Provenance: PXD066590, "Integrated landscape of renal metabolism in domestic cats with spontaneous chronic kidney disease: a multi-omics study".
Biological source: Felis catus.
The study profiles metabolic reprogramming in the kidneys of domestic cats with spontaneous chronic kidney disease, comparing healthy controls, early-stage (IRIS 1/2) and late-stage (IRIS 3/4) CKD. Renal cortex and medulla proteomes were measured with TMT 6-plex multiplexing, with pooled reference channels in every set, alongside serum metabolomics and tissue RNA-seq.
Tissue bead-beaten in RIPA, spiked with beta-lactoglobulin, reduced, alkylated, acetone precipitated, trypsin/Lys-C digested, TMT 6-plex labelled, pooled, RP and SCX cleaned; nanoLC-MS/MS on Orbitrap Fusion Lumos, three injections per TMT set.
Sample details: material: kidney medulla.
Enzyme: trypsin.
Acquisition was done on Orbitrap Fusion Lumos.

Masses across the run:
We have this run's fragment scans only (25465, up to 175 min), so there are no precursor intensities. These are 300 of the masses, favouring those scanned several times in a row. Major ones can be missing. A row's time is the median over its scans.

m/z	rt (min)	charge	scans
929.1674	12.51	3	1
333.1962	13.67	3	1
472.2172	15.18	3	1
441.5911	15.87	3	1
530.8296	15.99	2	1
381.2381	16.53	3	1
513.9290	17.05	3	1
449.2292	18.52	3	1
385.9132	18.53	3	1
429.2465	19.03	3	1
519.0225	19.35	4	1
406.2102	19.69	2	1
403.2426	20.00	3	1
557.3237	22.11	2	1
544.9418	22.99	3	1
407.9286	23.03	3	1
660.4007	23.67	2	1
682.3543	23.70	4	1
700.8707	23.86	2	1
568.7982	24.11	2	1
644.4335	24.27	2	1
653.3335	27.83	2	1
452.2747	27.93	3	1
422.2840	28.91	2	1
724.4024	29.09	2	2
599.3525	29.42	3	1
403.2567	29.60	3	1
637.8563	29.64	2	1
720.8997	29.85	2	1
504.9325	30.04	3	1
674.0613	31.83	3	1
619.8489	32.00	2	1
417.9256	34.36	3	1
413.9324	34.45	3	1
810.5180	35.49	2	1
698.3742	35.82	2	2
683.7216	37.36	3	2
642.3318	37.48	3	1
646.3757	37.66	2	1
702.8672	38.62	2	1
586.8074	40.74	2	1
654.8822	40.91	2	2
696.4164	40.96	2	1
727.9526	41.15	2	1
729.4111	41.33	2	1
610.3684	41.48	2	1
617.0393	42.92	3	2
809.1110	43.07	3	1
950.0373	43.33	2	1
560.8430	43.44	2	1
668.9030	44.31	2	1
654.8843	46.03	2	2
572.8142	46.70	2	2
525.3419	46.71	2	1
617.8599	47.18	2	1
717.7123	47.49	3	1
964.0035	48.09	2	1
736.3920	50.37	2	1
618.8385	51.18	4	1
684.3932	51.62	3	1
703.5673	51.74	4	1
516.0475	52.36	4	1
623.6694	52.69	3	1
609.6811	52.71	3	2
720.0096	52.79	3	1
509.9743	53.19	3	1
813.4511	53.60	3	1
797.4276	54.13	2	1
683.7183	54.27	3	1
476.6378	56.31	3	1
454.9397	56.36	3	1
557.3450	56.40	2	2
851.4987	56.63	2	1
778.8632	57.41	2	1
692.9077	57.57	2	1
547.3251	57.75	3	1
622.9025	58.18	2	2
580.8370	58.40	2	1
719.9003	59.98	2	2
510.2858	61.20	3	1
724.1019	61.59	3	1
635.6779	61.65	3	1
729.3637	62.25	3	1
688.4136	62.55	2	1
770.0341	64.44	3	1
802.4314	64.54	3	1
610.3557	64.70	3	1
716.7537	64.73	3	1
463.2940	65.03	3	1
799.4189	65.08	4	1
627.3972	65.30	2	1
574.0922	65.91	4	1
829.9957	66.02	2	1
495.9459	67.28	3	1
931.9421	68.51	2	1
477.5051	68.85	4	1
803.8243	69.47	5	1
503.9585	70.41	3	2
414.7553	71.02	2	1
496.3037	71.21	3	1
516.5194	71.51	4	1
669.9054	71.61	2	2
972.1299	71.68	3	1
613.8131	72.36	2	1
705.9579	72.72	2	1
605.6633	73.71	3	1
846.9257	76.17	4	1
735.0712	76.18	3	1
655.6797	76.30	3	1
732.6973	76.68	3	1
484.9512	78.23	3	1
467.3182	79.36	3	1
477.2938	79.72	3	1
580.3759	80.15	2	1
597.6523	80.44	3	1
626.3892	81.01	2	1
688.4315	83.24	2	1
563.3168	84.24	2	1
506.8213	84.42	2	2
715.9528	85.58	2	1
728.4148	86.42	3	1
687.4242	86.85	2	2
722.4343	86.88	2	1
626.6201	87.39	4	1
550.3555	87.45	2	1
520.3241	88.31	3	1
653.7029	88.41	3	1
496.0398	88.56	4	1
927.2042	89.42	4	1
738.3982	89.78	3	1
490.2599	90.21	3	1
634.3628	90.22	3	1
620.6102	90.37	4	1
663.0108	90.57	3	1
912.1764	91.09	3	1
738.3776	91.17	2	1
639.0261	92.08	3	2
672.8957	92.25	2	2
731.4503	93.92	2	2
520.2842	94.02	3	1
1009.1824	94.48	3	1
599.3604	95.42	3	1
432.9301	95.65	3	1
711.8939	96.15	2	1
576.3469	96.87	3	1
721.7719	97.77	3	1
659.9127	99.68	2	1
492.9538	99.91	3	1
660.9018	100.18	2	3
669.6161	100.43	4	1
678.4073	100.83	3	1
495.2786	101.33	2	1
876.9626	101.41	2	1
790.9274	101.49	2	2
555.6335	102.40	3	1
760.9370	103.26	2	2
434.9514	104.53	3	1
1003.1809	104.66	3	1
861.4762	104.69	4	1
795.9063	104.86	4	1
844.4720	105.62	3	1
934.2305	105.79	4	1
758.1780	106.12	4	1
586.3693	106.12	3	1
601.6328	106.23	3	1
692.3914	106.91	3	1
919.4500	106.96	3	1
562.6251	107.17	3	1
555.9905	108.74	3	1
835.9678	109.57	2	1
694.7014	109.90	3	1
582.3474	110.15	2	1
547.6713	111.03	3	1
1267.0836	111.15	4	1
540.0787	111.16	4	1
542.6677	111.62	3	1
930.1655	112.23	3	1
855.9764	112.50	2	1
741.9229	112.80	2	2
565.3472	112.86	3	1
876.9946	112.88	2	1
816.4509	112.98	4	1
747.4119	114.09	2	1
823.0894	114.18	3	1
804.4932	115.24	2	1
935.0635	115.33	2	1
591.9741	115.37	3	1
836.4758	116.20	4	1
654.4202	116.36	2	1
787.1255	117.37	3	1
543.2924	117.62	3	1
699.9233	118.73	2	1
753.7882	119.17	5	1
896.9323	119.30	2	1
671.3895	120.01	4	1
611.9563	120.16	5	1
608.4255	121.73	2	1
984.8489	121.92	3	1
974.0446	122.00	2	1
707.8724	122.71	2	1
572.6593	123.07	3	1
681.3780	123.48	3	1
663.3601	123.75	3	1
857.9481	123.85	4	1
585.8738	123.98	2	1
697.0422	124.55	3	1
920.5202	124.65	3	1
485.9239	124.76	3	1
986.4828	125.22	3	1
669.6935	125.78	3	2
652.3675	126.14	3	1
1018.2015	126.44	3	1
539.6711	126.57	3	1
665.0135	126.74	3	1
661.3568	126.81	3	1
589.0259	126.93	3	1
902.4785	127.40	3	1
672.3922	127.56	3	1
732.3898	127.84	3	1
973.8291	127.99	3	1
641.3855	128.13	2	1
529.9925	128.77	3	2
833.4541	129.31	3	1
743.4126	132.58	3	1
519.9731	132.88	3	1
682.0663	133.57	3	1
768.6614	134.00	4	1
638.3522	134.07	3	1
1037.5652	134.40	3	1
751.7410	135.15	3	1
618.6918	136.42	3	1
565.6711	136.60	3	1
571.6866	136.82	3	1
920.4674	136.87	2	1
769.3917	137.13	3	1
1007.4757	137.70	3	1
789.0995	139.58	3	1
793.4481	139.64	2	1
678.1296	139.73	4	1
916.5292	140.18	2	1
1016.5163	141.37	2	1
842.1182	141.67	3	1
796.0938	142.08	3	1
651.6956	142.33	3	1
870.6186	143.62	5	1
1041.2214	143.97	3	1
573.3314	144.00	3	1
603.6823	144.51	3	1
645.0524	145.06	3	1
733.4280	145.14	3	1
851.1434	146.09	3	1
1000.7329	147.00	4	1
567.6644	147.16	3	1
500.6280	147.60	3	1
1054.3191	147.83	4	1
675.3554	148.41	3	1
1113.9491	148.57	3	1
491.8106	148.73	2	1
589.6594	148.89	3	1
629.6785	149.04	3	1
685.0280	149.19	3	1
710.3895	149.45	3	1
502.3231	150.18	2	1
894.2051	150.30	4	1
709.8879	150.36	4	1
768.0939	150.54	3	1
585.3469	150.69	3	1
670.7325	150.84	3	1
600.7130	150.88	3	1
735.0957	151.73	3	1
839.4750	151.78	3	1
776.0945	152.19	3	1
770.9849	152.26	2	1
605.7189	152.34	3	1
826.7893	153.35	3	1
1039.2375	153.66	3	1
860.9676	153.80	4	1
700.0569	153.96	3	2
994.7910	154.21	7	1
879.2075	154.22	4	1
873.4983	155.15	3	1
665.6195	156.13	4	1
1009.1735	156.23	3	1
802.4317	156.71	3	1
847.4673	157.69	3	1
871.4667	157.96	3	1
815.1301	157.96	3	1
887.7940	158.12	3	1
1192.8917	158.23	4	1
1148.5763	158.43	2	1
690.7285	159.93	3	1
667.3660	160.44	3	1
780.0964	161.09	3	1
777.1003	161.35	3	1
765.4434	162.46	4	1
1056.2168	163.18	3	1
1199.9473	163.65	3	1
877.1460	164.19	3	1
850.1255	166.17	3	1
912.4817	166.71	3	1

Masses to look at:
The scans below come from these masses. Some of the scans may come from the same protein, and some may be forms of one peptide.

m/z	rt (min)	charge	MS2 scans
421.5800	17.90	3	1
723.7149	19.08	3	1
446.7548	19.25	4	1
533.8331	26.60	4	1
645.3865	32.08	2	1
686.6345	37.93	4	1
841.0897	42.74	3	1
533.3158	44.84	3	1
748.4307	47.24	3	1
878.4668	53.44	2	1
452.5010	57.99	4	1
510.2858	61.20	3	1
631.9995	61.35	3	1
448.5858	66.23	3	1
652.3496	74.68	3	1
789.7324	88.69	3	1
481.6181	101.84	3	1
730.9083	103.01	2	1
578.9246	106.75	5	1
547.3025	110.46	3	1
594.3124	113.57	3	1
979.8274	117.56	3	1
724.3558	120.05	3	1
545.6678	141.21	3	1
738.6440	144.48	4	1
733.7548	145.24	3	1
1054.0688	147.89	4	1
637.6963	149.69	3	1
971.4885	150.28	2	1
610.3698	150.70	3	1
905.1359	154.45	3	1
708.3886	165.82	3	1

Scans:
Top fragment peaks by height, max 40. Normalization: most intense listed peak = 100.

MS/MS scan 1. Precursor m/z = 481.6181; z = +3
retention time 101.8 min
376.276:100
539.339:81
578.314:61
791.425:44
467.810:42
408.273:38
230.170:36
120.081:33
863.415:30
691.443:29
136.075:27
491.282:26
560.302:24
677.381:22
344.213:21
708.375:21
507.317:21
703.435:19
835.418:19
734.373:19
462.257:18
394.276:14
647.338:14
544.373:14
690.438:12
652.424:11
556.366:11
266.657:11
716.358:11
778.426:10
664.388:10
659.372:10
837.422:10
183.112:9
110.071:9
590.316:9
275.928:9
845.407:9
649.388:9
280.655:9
Top hit: [TMT6plex]-NFSVNLYK[TMT6plex] (99%)
Matched peaks: 376.276 is y1 | 539.339 is y2 | 652.424 is y3 | 344.213 is b1 | 491.282 is b2 | 578.314 is b3 | 677.381 is b4 | 791.425 is b5 | 560.302 is b3-H2O | 659.372 is b4-H2O | 649.388 is a4 | 120.081 is immonium F | 136.075 is immonium Y | 230.170 is intact tag

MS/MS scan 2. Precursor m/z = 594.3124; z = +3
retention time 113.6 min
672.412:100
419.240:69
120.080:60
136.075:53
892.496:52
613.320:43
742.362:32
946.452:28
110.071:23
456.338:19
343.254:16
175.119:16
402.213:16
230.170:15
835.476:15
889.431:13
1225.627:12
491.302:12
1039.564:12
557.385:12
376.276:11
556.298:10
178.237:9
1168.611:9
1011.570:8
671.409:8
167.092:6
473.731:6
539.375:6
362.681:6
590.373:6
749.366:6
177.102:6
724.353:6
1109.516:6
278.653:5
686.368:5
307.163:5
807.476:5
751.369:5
Top hit: [TMT6plex]-ILTDYGFEGHPFR (99%)
Matched peaks: 175.119 is y1 | 419.240 is y3 | 556.298 is y4 | 278.653 is y4 2+ | 613.320 is y5 | 307.163 is y5 2+ | 742.362 is y6 | 889.431 is y7 | 946.452 is y8 | 473.731 is y8 2+ | 1109.516 is y9 | 343.254 is b1 | 456.338 is b2 | 557.385 is b3 | 672.412 is b4 | 835.476 is b5 | 892.496 is b6 | 1039.564 is b7 | 1168.611 is b8 | 1225.627 is b9 | 402.213 is y3-NH3 | 724.353 is y6-H2O | 362.681 is y6-H2O 2+ | 539.375 is b3-H2O | 807.476 is a5 | 1011.570 is a7 | 110.071 is immonium H | 120.080 is immonium F | 136.075 is immonium Y | 230.170 is intact tag

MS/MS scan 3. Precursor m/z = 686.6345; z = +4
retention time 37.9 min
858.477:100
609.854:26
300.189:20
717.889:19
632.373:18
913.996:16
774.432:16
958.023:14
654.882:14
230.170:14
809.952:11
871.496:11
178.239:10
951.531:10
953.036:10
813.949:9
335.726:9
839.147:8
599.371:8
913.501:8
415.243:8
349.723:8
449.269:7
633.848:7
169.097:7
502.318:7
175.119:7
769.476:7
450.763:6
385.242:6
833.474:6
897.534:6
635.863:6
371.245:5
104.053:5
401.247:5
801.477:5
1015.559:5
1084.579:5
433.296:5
Top hit: MPSGK[TMT6plex]VAQPAITDNK[TMT6plex]DGTVTVR (99%)
Matched peaks: 175.119 is y1 | 632.373 is y6 | 609.854 is y9 2+ | 717.889 is y11 2+ | 774.432 is y12 2+ | 809.952 is y13 2+ | 858.477 is y14 2+ | 958.023 is y16 2+ | 839.147 is y20 3+ | 871.496 is y21 3+ | 415.243 is b6 2+ | 450.763 is b7 2+ | 913.501 is y15-H2O 2+ | 913.996 is y15-NH3 2+ | 169.097 is internal PA | 300.189 is internal VTV | 502.318 is internal SGK[TMT6plex] | 599.371 is internal PSGK[TMT6plex] | 769.476 is internal PSGK[TMT6plex]VA | 104.053 is immonium M | 230.170 is intact tag

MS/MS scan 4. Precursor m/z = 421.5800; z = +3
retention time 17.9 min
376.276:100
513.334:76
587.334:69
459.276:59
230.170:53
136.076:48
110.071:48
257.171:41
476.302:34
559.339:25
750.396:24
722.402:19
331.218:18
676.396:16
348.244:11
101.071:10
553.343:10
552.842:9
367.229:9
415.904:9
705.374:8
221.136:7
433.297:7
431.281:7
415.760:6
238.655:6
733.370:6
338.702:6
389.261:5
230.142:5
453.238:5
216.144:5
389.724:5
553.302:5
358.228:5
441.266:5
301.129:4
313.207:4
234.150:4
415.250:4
Top hit: [TMT6plex]-GQTAYHK[TMT6plex] (90%)
Matched peaks: 376.276 is y1 | 513.334 is y2 | 257.171 is y2 2+ | 676.396 is y3 | 338.702 is y3 2+ | 415.250 is b2 | 587.334 is b4 | 750.396 is b5 | 733.370 is b5-NH3 | 559.339 is a4 | 722.402 is a5 | 415.904 is p-NH3 3+ | 301.129 is internal YH | 101.071 is immonium Q | 110.071 is immonium H | 136.076 is immonium Y | 230.170 is intact tag

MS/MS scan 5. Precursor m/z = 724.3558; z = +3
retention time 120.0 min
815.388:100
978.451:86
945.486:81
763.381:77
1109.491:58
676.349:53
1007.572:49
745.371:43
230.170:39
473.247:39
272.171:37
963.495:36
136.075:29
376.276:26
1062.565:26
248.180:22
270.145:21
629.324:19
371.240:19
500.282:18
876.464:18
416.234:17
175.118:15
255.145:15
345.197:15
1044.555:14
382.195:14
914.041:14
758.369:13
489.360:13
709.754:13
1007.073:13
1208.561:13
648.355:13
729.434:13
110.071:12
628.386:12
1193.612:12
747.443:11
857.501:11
Top hit: [TMT6plex]-EGPYSISVMYGEEEVPR (99%)
Matched peaks: 175.118 is y1 | 272.171 is y2 | 371.240 is y3 | 500.282 is y4 | 629.324 is y5 | 758.369 is y6 | 815.388 is y7 | 978.451 is y8 | 1109.491 is y9 | 1208.561 is y10 | 416.234 is b2 | 676.349 is b4 | 763.381 is b5 | 876.464 is b6 | 963.495 is b7 | 1062.565 is b8 | 1193.612 is b9 | 255.145 is y2-NH3 | 745.371 is b5-H2O | 945.486 is b7-H2O | 1044.555 is b8-H2O | 648.355 is a4 | 136.075 is immonium Y | 230.170 is intact tag

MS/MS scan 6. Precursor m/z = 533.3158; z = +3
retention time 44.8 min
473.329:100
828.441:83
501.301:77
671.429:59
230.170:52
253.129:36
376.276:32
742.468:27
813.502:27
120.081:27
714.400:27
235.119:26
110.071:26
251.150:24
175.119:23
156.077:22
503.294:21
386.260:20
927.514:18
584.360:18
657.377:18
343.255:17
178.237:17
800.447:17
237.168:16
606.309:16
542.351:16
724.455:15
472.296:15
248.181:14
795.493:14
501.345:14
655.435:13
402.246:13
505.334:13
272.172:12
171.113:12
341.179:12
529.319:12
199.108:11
Top hit: [TMT6plex]-LEGQGNVPTPK[TMT6plex] (99%)
Matched peaks: 376.276 is y1 | 473.329 is y2 | 237.168 is y2 2+ | 671.429 is y4 | 343.255 is b1 | 472.296 is b2 | 529.319 is b3 | 657.377 is b4 | 714.400 is b5 | 828.441 is b6 | 927.514 is b7 | 800.447 is a6 | 230.170 is intact tag

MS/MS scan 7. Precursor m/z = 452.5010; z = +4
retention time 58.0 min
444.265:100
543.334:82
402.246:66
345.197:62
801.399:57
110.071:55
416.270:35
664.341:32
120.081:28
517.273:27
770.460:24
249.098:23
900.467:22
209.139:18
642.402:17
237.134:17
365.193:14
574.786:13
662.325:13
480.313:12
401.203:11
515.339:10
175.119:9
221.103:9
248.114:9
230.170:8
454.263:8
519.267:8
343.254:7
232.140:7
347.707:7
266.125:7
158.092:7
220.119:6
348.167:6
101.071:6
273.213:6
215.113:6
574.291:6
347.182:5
Top hit: [TMT6plex]-DVVVQHVHFDGLGR (99%)
Matched peaks: 175.119 is y1 | 232.140 is y2 | 402.246 is y4 | 517.273 is y5 | 664.341 is y6 | 801.399 is y7 | 401.203 is y7 2+ | 900.467 is y8 | 519.267 is y9 2+ | 345.197 is b1 | 444.265 is b2 | 543.334 is b3 | 642.402 is b4 | 770.460 is b5 | 454.263 is b6 2+ | 158.092 is y1-NH3 | 215.113 is y2-NH3 | 574.291 is y10-H2O 2+ | 574.786 is y10-NH3 2+ | 416.270 is a2 | 515.339 is a3 | 209.139 is internal HV-CO | 237.134 is internal HV | 266.125 is internal QH | 365.193 is internal VQH | 101.071 is immonium Q | 110.071 is immonium H | 120.081 is immonium F | 230.170 is intact tag

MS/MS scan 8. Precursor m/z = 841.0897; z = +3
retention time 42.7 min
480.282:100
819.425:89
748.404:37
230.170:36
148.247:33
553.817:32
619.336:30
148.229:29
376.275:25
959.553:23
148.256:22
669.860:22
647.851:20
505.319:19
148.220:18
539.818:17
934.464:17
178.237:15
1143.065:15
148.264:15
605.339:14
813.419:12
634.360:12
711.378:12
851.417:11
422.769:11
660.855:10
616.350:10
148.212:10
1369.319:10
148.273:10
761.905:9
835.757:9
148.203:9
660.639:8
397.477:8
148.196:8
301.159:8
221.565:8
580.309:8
Top hit: not identified

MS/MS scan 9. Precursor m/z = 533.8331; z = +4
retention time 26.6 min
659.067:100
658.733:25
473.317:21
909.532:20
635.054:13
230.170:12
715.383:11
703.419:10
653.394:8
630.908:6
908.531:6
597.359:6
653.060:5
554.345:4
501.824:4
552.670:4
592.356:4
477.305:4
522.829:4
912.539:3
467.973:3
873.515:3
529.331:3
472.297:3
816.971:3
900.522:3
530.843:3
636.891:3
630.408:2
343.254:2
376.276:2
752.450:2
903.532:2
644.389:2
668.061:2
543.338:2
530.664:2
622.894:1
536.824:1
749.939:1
Top hit: [TMT6plex]-LEAGDK[TMT6plex]K[TMT6plex]PETK[TMT6plex] (99%)
Matched peaks: 376.276 is y1 | 703.419 is y4 | 530.843 is y5 2+ | 473.317 is y6 3+ | 530.664 is y8 3+ | 554.345 is y9 3+ | 597.359 is y10 3+ | 343.254 is b1 | 472.297 is b2 | 543.338 is b3 | 715.383 is b5 | 536.824 is b6 2+ | 477.305 is b7 3+ | 552.670 is b9 3+ | 529.331 is p-H2O 4+ | 230.170 is intact tag

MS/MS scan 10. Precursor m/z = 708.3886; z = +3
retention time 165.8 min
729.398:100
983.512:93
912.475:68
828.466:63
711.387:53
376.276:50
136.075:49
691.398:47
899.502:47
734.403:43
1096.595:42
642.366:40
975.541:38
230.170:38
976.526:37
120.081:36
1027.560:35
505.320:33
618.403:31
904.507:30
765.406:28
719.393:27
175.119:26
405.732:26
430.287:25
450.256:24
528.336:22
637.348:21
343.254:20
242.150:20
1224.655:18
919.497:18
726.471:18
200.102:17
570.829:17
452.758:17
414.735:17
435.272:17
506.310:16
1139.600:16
Top hit: [TMT6plex]-LSPDSVAQLAFQMAFLR (99%)
Matched peaks: 175.119 is y1 | 435.272 is y3 | 506.310 is y4 | 637.348 is y5 | 765.406 is y6 | 912.475 is y7 | 983.512 is y8 | 1096.595 is y9 | 1224.655 is y10 | 343.254 is b1 | 430.287 is b2 | 642.366 is b4 | 729.398 is b5 | 828.466 is b6 | 899.502 is b7 | 1027.560 is b8 | 711.387 is b5-H2O | 200.102 is internal AQ | 242.150 is internal QL | 120.081 is immonium F | 230.170 is intact tag

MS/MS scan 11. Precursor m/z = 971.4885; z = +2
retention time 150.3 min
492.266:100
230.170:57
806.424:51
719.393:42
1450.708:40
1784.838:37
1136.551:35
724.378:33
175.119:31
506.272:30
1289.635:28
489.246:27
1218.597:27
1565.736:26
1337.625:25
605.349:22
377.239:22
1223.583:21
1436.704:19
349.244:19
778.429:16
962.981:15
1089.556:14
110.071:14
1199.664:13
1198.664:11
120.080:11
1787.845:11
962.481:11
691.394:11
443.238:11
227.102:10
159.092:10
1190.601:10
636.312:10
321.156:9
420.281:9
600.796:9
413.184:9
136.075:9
Top hit: [TMT6plex]-FDLNSPWEAFPAYR (99%)
Matched peaks: 175.119 is y1 | 506.272 is y4 | 724.378 is y6 | 1136.551 is y9 | 1223.583 is y10 | 1337.625 is y11 | 1450.708 is y12 | 1565.736 is y13 | 377.239 is b1 | 492.266 is b2 | 605.349 is b3 | 719.393 is b4 | 806.424 is b5 | 1089.556 is b7 | 1218.597 is b8 | 1289.635 is b9 | 1436.704 is b10 | 321.156 is y2-NH3 | 489.246 is y4-NH3 | 636.312 is y5-NH3 | 349.244 is a1 | 691.394 is a4 | 778.429 is a5 | 1190.601 is a8 | 962.481 is p-H2O 2+ | 962.981 is p-NH3 2+ | 413.184 is internal PWE | 120.080 is immonium F | 136.075 is immonium Y | 159.092 is immonium W | 230.170 is intact tag

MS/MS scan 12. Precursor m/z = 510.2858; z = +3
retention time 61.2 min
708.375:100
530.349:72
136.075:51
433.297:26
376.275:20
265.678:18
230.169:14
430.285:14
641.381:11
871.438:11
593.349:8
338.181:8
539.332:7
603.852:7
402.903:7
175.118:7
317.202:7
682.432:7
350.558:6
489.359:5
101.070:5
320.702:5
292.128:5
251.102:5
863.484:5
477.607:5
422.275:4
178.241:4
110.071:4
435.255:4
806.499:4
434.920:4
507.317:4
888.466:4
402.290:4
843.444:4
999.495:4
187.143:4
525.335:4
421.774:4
Top hit: [TMT6plex]-SIYDYQPGK[TMT6plex] (99%)
Matched peaks: 376.275 is y1 | 433.297 is y2 | 530.349 is y3 | 265.678 is y3 2+ | 317.202 is b1 | 430.285 is b2 | 593.349 is b3 | 708.375 is b4 | 871.438 is b5 | 999.495 is b6 | 641.381 is y4-NH3 | 402.290 is a2 | 843.444 is a5 | 292.128 is internal YQ | 101.070 is immonium Q | 136.075 is immonium Y | 230.169 is intact tag

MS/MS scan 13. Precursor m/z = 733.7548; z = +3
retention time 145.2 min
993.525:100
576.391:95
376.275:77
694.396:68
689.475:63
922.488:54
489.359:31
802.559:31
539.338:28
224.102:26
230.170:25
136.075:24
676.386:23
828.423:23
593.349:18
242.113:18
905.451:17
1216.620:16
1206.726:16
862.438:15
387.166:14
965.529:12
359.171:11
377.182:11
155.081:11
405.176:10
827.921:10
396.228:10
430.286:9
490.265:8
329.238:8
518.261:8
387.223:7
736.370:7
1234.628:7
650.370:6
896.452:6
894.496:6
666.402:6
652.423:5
Top hit: [TMT6plex]-VTYTPMAPGSYLISIK[TMT6plex] (99%)
Matched peaks: 376.275 is y1 | 489.359 is y2 | 576.391 is y3 | 689.475 is y4 | 802.559 is y5 | 1206.726 is y9 | 329.238 is b1 | 430.286 is b2 | 593.349 is b3 | 694.396 is b4 | 922.488 is b6 | 993.525 is b7 | 1234.628 is b10 | 676.386 is b4-H2O | 1216.620 is b10-H2O | 666.402 is a4 | 894.496 is a6 | 965.529 is a7 | 155.081 is internal PG | 224.102 is internal PGS-H2O | 242.113 is internal PGS | 405.176 is internal PGSY | 518.261 is internal PGSYL | 136.075 is immonium Y | 230.170 is intact tag

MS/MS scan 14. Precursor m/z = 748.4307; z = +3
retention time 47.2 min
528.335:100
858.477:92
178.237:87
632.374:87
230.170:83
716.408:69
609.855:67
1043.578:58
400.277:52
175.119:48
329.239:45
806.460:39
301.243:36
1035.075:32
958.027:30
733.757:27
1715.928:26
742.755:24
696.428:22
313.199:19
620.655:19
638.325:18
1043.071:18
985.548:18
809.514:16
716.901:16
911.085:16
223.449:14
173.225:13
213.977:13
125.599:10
Compared with scan 3, this peptide measures about 500.24 Da lighter. Recurring here: scan 3's y1, y6, y9 2+, y14 2+ and y16 2+.
Top hit: [TMT6plex]-VAQPAITDNK[TMT6plex]DGTVTVR (99%)
Matched peaks: 175.119 is y1 | 632.374 is y6 | 609.855 is y9 2+ | 858.477 is y14 2+ | 958.027 is y16 2+ | 329.239 is b1 | 400.277 is b2 | 528.335 is b3 | 696.428 is b5 | 809.514 is b6 | 806.460 is b11 2+ | 985.548 is b15 2+ | 1035.075 is b16 2+ | 301.243 is a1 | 742.755 is p-NH3 3+ | 230.170 is intact tag

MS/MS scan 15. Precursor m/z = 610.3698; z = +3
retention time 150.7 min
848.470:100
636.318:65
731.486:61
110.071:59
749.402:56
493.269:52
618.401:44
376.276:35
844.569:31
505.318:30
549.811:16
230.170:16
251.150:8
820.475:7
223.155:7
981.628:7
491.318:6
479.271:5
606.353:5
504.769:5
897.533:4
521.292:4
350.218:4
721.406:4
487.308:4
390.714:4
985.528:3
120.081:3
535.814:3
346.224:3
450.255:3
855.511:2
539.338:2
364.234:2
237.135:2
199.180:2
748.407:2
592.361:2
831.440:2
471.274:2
Top hit: [TMT6plex]-GYADIVHLLLEK[TMT6plex] (99%)
Matched peaks: 376.276 is y1 | 505.318 is y2 | 618.401 is y3 | 731.486 is y4 | 844.569 is y5 | 981.628 is y6 | 491.318 is y6 2+ | 450.255 is b2 | 521.292 is b3 | 636.318 is b4 | 749.402 is b5 | 848.470 is b6 | 985.528 is b7 | 493.269 is b7 2+ | 549.811 is b8 2+ | 606.353 is b9 2+ | 487.308 is y2-H2O | 721.406 is a5 | 820.475 is a6 | 223.155 is internal HL-CO | 237.135 is internal VH | 251.150 is internal HL | 350.218 is internal IVH | 364.234 is internal HLL | 110.071 is immonium H | 230.170 is intact tag

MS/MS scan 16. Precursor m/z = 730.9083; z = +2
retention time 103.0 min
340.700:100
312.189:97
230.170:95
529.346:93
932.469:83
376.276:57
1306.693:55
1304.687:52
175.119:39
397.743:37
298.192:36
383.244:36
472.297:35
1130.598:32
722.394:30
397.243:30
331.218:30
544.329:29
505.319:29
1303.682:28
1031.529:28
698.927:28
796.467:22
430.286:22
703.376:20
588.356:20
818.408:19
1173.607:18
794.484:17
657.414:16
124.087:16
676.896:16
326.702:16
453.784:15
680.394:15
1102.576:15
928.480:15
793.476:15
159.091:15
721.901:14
Top hit: [TMT6plex]-TVNIC[Carbamidomethyl]DIGAIR (99%)
Matched peaks: 175.119 is y1 | 529.346 is y5 | 1031.529 is y9 | 1130.598 is y10 | 331.218 is b1 | 430.286 is b2 | 544.329 is b3 | 657.414 is b4 | 932.469 is b6 | 1102.576 is b8 | 1173.607 is b9 | 721.901 is p-H2O 2+ | 722.394 is p-NH3 2+ | 230.170 is intact tag

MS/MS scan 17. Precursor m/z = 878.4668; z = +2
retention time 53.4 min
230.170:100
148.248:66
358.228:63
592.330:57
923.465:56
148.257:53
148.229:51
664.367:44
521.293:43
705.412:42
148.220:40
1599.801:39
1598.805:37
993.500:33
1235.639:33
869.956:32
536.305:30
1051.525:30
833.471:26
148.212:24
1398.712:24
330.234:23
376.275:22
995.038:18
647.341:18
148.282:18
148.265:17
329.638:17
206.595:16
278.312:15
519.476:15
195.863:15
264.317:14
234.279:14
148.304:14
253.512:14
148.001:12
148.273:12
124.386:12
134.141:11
Top hit: [TMT6plex]-QYALQC[Carbamidomethyl]VQC[Carbamidomethyl]K[TMT6plex] (99%)
Matched peaks: 376.275 is y1 | 536.305 is y2 | 664.367 is y3 | 923.465 is y5 | 1051.525 is y6 | 1235.639 is y8 | 1398.712 is y9 | 358.228 is b1 | 521.293 is b2 | 592.330 is b3 | 705.412 is b4 | 833.471 is b5 | 993.500 is b6 | 647.341 is y3-NH3 | 330.234 is a1 | 869.956 is p-NH3 2+ | 230.170 is intact tag

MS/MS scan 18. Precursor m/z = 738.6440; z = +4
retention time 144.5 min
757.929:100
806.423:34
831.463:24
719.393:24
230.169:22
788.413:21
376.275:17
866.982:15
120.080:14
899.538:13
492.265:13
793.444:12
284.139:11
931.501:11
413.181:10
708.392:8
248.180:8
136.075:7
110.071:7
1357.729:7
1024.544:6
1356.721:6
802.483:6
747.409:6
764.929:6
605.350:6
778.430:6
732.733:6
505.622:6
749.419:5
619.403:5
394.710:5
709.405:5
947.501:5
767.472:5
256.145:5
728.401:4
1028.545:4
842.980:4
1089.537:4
Top hit: [TMT6plex]-FDLNSPWEAFPAYRQPPESLK[TMT6plex] at M+1 (99%)
Matched peaks: 376.275 is y1 | 802.483 is y5 | 899.538 is y6 | 709.405 is y10 2+ | 757.929 is y11 2+ | 505.622 is y11 3+ | 831.463 is y12 2+ | 866.982 is y13 2+ | 931.501 is y14 2+ | 1024.544 is y15 2+ | 492.265 is b2 | 605.350 is b3 | 719.393 is b4 | 806.423 is b5 | 749.419 is y11-NH3 2+ | 788.413 is b5-H2O | 778.430 is a5 | 256.145 is internal PW-CO | 284.139 is internal PW | 413.181 is internal PWE | 120.080 is immonium F | 136.075 is immonium Y | 230.169 is intact tag

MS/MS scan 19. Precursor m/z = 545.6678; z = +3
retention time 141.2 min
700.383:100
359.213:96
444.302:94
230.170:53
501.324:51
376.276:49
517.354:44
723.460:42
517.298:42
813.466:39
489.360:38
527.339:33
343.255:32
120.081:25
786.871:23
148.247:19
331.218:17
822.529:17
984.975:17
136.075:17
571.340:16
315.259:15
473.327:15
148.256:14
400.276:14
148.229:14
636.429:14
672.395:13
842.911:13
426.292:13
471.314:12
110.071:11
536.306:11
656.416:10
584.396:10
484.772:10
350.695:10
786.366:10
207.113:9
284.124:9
Top hit: [TMT6plex]-LGGNEIVSFLK[TMT6plex] (99%)
Matched peaks: 376.276 is y1 | 489.360 is y2 | 636.429 is y3 | 723.460 is y4 | 822.529 is y5 | 343.255 is b1 | 400.276 is b2 | 571.340 is b4 | 700.383 is b5 | 813.466 is b6 | 315.259 is a1 | 120.081 is immonium F | 230.170 is intact tag

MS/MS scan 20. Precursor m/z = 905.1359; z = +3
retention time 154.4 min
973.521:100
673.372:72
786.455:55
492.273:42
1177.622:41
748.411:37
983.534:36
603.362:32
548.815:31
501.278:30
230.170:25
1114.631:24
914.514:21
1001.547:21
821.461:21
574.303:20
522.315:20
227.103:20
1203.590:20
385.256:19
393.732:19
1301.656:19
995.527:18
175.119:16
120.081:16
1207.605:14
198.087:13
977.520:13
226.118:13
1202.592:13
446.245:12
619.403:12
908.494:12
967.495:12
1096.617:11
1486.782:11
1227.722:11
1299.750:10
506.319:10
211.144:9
Top hit: [TMT6plex]-YILSDSSPAPEFPLAYLTTENR (90%)
Matched peaks: 175.119 is y1 | 967.495 is y8 | 1177.622 is y10 | 506.319 is b2 | 619.403 is b3 | 821.461 is b5 | 908.494 is b6 | 995.527 is b7 | 977.520 is b7-H2O | 120.081 is immonium F | 230.170 is intact tag

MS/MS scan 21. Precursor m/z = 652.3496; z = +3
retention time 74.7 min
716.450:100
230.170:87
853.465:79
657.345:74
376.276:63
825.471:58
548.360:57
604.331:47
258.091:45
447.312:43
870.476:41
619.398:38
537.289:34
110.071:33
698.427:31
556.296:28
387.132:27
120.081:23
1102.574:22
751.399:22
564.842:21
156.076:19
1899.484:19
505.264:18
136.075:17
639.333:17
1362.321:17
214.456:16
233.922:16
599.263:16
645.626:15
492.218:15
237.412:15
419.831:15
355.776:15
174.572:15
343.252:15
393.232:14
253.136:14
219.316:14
Top hit: [TMT6plex]-YYTPVPC[Carbamidomethyl]EPATAK[TMT6plex] (99%)
Matched peaks: 376.276 is y1 | 447.312 is y2 | 548.360 is y3 | 619.398 is y4 | 716.450 is y5 | 1102.574 is y8 | 393.232 is b1 | 556.296 is b2 | 657.345 is b3 | 853.465 is b5 | 639.333 is b3-H2O | 825.471 is a5 | 258.091 is internal PC[Carbamidomethyl] | 387.132 is internal PC[Carbamidomethyl]E | 136.075 is immonium Y | 230.170 is intact tag

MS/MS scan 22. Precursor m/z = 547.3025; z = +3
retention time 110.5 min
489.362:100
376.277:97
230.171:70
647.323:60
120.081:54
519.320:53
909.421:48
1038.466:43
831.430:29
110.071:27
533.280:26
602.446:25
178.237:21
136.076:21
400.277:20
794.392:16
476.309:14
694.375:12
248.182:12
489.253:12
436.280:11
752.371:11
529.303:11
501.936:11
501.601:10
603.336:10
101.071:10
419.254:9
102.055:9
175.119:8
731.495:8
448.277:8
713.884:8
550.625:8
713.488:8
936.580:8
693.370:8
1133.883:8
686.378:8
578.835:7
Top hit: [TMT6plex]-SSENFDELLK[TMT6plex] (99%)
Matched peaks: 376.277 is y1 | 489.362 is y2 | 602.446 is y3 | 731.495 is y4 | 533.280 is b3 | 647.323 is b4 | 794.392 is b5 | 909.421 is b6 | 1038.466 is b7 | 102.055 is immonium E | 120.081 is immonium F | 230.171 is intact tag

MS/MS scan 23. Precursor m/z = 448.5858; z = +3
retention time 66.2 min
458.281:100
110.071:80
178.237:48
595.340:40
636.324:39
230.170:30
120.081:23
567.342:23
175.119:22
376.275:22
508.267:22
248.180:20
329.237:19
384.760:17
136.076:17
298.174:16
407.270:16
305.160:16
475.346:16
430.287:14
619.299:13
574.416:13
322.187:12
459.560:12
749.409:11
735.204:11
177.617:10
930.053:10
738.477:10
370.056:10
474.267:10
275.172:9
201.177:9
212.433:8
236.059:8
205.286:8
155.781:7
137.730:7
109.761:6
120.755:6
Top hit: [TMT6plex]-VEHIQWFR (99%)
Matched peaks: 175.119 is y1 | 322.187 is y2 | 508.267 is y3 | 636.324 is y4 | 749.409 is y5 | 329.237 is b1 | 458.281 is b2 | 595.340 is b3 | 298.174 is b3 2+ | 305.160 is y2-NH3 | 619.299 is y4-NH3 | 430.287 is a2 | 567.342 is a3 | 110.071 is immonium H | 120.081 is immonium F | 230.170 is intact tag

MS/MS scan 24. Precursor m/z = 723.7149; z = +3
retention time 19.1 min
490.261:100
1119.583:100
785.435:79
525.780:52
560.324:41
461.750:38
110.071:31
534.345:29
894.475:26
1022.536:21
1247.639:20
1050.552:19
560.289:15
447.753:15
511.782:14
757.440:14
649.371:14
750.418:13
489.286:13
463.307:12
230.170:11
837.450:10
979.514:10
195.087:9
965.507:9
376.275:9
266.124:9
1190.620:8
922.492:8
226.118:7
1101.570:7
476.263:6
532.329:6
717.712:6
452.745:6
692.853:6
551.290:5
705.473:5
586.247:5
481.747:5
Top hit: [TMT6plex]-TASAPQHGAPGAGSTDASK[TMT6plex] (99%)
Matched peaks: 376.275 is y1 | 463.307 is y2 | 534.345 is y3 | 649.371 is y4 | 750.418 is y5 | 837.450 is y6 | 894.475 is y7 | 965.507 is y8 | 1022.536 is y9 | 1119.583 is y10 | 560.289 is y10 2+ | 1190.620 is y11 | 1247.639 is y12 | 692.853 is y13 2+ | 489.286 is b3 | 560.324 is b4 | 785.435 is b6 | 922.492 is b7 | 461.750 is b7 2+ | 979.514 is b8 | 490.261 is b8 2+ | 1050.552 is b9 | 525.780 is b9 2+ | 1101.570 is y10-H2O | 551.290 is y10-H2O 2+ | 452.745 is b7-H2O 2+ | 481.747 is b8-NH3 2+ | 532.329 is a4 | 757.440 is a6 | 717.712 is p-H2O 3+ | 195.087 is internal HG | 226.118 is internal PQ | 266.124 is internal QH | 110.071 is immonium H | 230.170 is intact tag

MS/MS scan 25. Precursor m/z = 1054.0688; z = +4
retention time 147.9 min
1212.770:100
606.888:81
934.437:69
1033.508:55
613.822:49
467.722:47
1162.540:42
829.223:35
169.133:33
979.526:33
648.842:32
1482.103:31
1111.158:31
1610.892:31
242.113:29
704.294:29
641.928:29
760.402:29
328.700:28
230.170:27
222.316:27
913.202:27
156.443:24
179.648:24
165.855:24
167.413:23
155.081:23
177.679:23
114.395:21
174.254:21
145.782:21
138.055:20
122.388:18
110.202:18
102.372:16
Top hit: [TMT6plex]-EEGPYEVEVTYDGVPVPGSPFPLEALPPTK[TMT6plex]PSK[TMT6plex] (60%)
Matched peaks: 1212.770 is y7 | 606.888 is y7 2+ | 1111.158 is y17 2+ | 934.437 is b6 | 1033.508 is b7 | 1162.540 is b8 | 242.113 is internal PGS | 230.170 is intact tag

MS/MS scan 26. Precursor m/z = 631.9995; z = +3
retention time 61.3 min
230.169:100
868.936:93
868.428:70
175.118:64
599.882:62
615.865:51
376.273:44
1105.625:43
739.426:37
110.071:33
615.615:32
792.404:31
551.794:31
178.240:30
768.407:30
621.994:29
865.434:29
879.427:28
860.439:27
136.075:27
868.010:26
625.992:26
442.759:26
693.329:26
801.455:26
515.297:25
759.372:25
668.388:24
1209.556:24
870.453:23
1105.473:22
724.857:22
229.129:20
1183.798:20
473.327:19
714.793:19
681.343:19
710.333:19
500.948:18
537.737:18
Top hit: [TMT6plex]-ADRLAQMSVC[Carbamidomethyl]SSLAR (99%)
Matched peaks: 175.118 is y1 | 693.329 is y6 | 792.404 is y7 | 879.427 is y8 | 1209.556 is y11 | 442.759 is b6 2+ | 551.794 is b8 2+ | 681.343 is b10 2+ | 724.857 is b11 2+ | 860.439 is b14 2+ | 229.129 is y2-NH3 | 515.297 is y5-H2O | 668.388 is b4-NH3 | 739.426 is b5-NH3 | 759.372 is b12-H2O 2+ | 625.992 is p-H2O 3+ | 230.169 is intact tag

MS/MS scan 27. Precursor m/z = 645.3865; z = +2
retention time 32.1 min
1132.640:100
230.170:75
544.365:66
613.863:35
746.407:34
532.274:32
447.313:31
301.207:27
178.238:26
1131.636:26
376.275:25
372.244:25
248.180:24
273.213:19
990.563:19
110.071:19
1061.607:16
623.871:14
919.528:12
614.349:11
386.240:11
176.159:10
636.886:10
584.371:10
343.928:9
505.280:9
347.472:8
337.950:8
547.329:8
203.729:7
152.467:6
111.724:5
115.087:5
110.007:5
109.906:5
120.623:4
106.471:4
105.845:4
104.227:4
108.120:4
Top hit: [TMT6plex]-M[Oxidation]AANIPAK[TMT6plex] (90%)
Matched peaks: 376.275 is y1 | 447.313 is y2 | 544.365 is y3 | 746.407 is b5 | 230.170 is intact tag

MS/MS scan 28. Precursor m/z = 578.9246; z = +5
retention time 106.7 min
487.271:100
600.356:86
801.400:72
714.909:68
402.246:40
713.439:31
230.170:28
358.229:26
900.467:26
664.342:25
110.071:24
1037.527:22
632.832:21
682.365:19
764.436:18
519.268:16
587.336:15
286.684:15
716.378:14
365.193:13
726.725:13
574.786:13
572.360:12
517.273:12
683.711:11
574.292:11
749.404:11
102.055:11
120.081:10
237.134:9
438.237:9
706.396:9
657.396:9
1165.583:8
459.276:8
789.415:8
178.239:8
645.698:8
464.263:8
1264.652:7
Compared with scan 7, this peptide measures about 1083.61 Da heavier. The peaks in common include that scan's y4, y5, y6, y7, y8 and y9 2+.
Top hit: [TMT6plex]-QEILENK[TMT6plex]DVVVQHVHFDGLGR (99%)
Matched peaks: 402.246 is y4 | 517.273 is y5 | 664.342 is y6 | 801.400 is y7 | 900.467 is y8 | 1037.527 is y9 | 519.268 is y9 2+ | 1165.583 is y10 | 1264.652 is y11 | 632.832 is y11 2+ | 682.365 is y12 2+ | 789.415 is y14 2+ | 645.698 is y15 3+ | 683.711 is y16 3+ | 726.725 is y17 3+ | 358.229 is b1 | 487.271 is b2 | 600.356 is b3 | 713.439 is b4 | 657.396 is b7 2+ | 714.909 is b8 2+ | 764.436 is b9 2+ | 574.292 is y10-H2O 2+ | 574.786 is y10-NH3 2+ | 706.396 is b8-NH3 2+ | 459.276 is a2 | 572.360 is a3 | 237.134 is internal HV | 365.193 is internal VQH | 464.263 is internal VVQH | 587.336 is internal NK[TMT6plex]D | 716.378 is internal ENK[TMT6plex]D | 102.055 is immonium E | 110.071 is immonium H | 120.081 is immonium F | 230.170 is intact tag

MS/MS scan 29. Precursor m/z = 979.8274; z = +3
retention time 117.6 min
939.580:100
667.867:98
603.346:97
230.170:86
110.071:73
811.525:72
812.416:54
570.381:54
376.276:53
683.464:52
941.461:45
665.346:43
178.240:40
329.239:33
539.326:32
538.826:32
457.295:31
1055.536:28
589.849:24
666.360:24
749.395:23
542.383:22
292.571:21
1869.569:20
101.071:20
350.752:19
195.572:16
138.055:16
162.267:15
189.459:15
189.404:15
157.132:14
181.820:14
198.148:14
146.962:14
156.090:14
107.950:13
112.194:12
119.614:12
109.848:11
Top hit: [TMT6plex]-VQLLQQHEEYQEELEFC[Carbamidomethyl]EK[TMT6plex] (99%)
Matched peaks: 376.276 is y1 | 665.346 is y3 | 812.416 is y4 | 941.461 is y5 | 329.239 is b1 | 457.295 is b2 | 570.381 is b3 | 683.464 is b4 | 811.525 is b5 | 939.580 is b6 | 538.826 is b7 2+ | 603.346 is b8 2+ | 667.867 is b9 2+ | 749.395 is b10 2+ | 542.383 is a3 | 101.071 is immonium Q | 110.071 is immonium H | 230.170 is intact tag | 539.326 is b7 2+ isotope

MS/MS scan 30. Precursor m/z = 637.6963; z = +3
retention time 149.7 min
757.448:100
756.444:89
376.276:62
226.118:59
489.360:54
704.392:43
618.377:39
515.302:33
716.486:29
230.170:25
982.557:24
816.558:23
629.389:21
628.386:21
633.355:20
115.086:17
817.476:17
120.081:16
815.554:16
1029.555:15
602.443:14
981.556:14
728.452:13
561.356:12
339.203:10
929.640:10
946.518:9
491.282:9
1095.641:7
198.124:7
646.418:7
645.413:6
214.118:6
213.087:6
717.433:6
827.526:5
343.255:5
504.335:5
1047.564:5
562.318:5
Top hit: [TMT6plex]-NFAAALETFVGGQK[TMT6plex] (99%)
Matched peaks: 376.276 is y1 | 504.335 is y2 | 561.356 is y3 | 618.377 is y4 | 491.282 is b2 | 562.318 is b3 | 633.355 is b4 | 704.392 is b5 | 817.476 is b6 | 946.518 is b7 | 1047.564 is b8 | 1029.555 is b8-H2O | 214.118 is internal AAA | 120.081 is immonium F | 230.170 is intact tag
Likely also present: [TMT6plex]-IGDLQPQIVNLLK[TMT6plex] (3+, m/z 637.07): 489.360 is y2 | 515.302 is b3 | 602.443 is y3 | 628.386 is b4 | 716.486 is y4 | 756.444 is b5 | 815.554 is y5 | 981.556 is b7

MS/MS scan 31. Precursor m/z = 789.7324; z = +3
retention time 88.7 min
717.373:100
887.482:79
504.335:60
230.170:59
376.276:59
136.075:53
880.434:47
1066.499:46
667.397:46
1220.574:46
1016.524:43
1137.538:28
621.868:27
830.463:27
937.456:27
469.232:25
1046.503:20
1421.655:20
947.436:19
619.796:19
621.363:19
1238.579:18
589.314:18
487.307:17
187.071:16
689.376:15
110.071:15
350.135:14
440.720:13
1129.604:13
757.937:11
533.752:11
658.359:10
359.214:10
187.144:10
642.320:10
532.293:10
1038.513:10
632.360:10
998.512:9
Top hit: [TMT6plex]-NTSGQYGEATLEGYYQK[TMT6plex] (99%)
Matched peaks: 376.276 is y1 | 504.335 is y2 | 667.397 is y3 | 830.463 is y4 | 887.482 is y5 | 1016.524 is y6 | 1129.604 is y7 | 532.293 is b3 | 589.314 is b4 | 717.373 is b5 | 880.434 is b6 | 937.456 is b7 | 1066.499 is b8 | 1137.538 is b9 | 1238.579 is b10 | 487.307 is y2-NH3 | 998.512 is y6-H2O | 1220.574 is b10-H2O | 689.376 is a5 | 187.071 is internal GE | 350.135 is internal YGE | 136.075 is immonium Y | 230.170 is intact tag

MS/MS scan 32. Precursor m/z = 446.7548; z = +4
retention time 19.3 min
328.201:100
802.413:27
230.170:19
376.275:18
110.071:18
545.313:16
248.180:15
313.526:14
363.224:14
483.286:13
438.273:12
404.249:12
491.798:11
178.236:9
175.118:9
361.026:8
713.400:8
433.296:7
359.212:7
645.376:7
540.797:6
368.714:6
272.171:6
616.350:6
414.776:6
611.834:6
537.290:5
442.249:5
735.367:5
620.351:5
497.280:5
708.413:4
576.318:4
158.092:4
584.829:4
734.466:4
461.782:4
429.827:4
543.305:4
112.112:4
Top hit: [TMT6plex]-ESVAADTRPTVRPR (99%)
Matched peaks: 175.118 is y1 | 272.171 is y2 | 363.224 is y6 2+ | 491.798 is y8 2+ | 328.201 is y8 3+ | 584.829 is y10 2+ | 620.351 is y11 2+ | 713.400 is y13 2+ | 359.212 is b1 | 545.313 is b3 | 616.350 is b4 | 802.413 is b6 | 158.092 is y1-NH3 | 708.413 is y6-NH3 | 483.286 is y8-NH3 2+ | 540.797 is y9-NH3 2+ | 576.318 is y10-NH3 2+ | 611.834 is y11-NH3 2+ | 442.249 is p-H2O 4+ | 230.170 is intact tag

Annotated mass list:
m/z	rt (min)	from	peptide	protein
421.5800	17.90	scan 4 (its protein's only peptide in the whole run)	[TMT6plex]-GQTAYHK[TMT6plex]	ZMYM6 (rests on one peptide)
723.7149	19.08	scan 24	[TMT6plex]-TASAPQHGAPGAGSTDASK[TMT6plex]	FLNA
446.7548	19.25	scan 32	[TMT6plex]-ESVAADTRPTVRPR	NDUFS3
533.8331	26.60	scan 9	[TMT6plex]-LEAGDK[TMT6plex]K[TMT6plex]PETK[TMT6plex]	NDUFS3
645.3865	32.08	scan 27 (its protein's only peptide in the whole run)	[TMT6plex]-M[Oxidation]AANIPAK[TMT6plex]	KBTBD2 (rests on one peptide)
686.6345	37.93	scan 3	MPSGK[TMT6plex]VAQPAITDNK[TMT6plex]DGTVTVR	FLNA
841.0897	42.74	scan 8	unknown	-
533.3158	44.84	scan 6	[TMT6plex]-LEGQGNVPTPK[TMT6plex]	SUGT1
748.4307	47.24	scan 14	[TMT6plex]-VAQPAITDNK[TMT6plex]DGTVTVR	FLNA
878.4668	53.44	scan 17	[TMT6plex]-QYALQC[Carbamidomethyl]VQC[Carbamidomethyl]K[TMT6plex]	FHL2
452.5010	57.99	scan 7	[TMT6plex]-DVVVQHVHFDGLGR	SAMM50
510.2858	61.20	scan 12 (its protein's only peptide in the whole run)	[TMT6plex]-SIYDYQPGK[TMT6plex]	SORBS1 (rests on one peptide)
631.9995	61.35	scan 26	[TMT6plex]-ADRLAQMSVC[Carbamidomethyl]SSLAR	BPNT1
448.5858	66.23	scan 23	[TMT6plex]-VEHIQWFR	MRPS31
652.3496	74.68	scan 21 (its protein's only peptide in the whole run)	[TMT6plex]-YYTPVPC[Carbamidomethyl]EPATAK[TMT6plex]	STAT5B (rests on one peptide)
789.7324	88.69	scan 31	[TMT6plex]-NTSGQYGEATLEGYYQK[TMT6plex]	PGM3
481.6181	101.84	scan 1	[TMT6plex]-NFSVNLYK[TMT6plex]	SAMM50
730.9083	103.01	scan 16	[TMT6plex]-TVNIC[Carbamidomethyl]DIGAIR	Complement component C6 (A0ABI7YTL9)
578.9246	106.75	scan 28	[TMT6plex]-QEILENK[TMT6plex]DVVVQHVHFDGLGR	SAMM50
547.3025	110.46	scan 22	[TMT6plex]-SSENFDELLK[TMT6plex]	CRABP1
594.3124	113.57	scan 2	[TMT6plex]-ILTDYGFEGHPFR	NDUFS3
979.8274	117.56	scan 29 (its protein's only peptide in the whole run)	[TMT6plex]-VQLLQQHEEYQEELEFC[Carbamidomethyl]EK[TMT6plex]	HSPBP1 (rests on one peptide)
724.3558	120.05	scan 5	[TMT6plex]-EGPYSISVMYGEEEVPR	FLNA
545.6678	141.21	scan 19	[TMT6plex]-LGGNEIVSFLK[TMT6plex]	Dolichol-phosphate mannosyltransferase subunit 1 (A0ABI7ZFL7)
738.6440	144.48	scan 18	[TMT6plex]-FDLNSPWEAFPAYRQPPESLK[TMT6plex] at M+1	NDUFS3
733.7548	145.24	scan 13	[TMT6plex]-VTYTPMAPGSYLISIK[TMT6plex]	FLNA
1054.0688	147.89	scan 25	[TMT6plex]-EEGPYEVEVTYDGVPVPGSPFPLEALPPTK[TMT6plex]PSK[TMT6plex] (uncertain)	FLNA, if the peptide is right
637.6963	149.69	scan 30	[TMT6plex]-NFAAALETFVGGQK[TMT6plex]	SUGT1
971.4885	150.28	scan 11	[TMT6plex]-FDLNSPWEAFPAYR	NDUFS3
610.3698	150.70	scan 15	[TMT6plex]-GYADIVHLLLEK[TMT6plex]	OSTF1
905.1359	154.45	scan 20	[TMT6plex]-YILSDSSPAPEFPLAYLTTENR	CPT2
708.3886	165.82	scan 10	[TMT6plex]-LSPDSVAQLAFQMAFLR	CPT2

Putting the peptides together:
- Scans 1, 7 and 28: 3 peptides of POTRA domain-containing protein (SAMM50, A0ABI7YF38). These scans cover residues 37-57 and 187-194 of its 469 residues.
- Scans 2, 9, 11, 18 and 32: 5 peptides of NADH dehydrogenase [ubiquinone] iron-sulfur protein 3, mitochondrial (NDUFS3, A0ABI7Y8K6). These scans cover residues 100-113, 250-262 and 296-327 of its 327 residues.
- Scans 3, 5, 13, 14 and 24: 5 peptides of Calponin-homology (CH) domain-containing protein (FLNA, A0ABI7VSR4). These scans cover residues 1516-1532, 1810-1831, 2485-2500 and 2541-2559 of its 2647 residues. Scan 25 may belong here too.
- Scans 6 and 30: 2 peptides of SGT1 homolog, MIS12 kinetochore complex assembly cochaperone (SUGT1, A0ABI7YR46). These scans cover residues 94-107 and 229-239 of its 475 residues.
- Scans 10 and 20: 2 peptides of Carnitine O-palmitoyltransferase 2, mitochondrial (CPT2, A0ABI7ZFN6). These scans cover residues 275-296 and 461-477 of its 658 residues.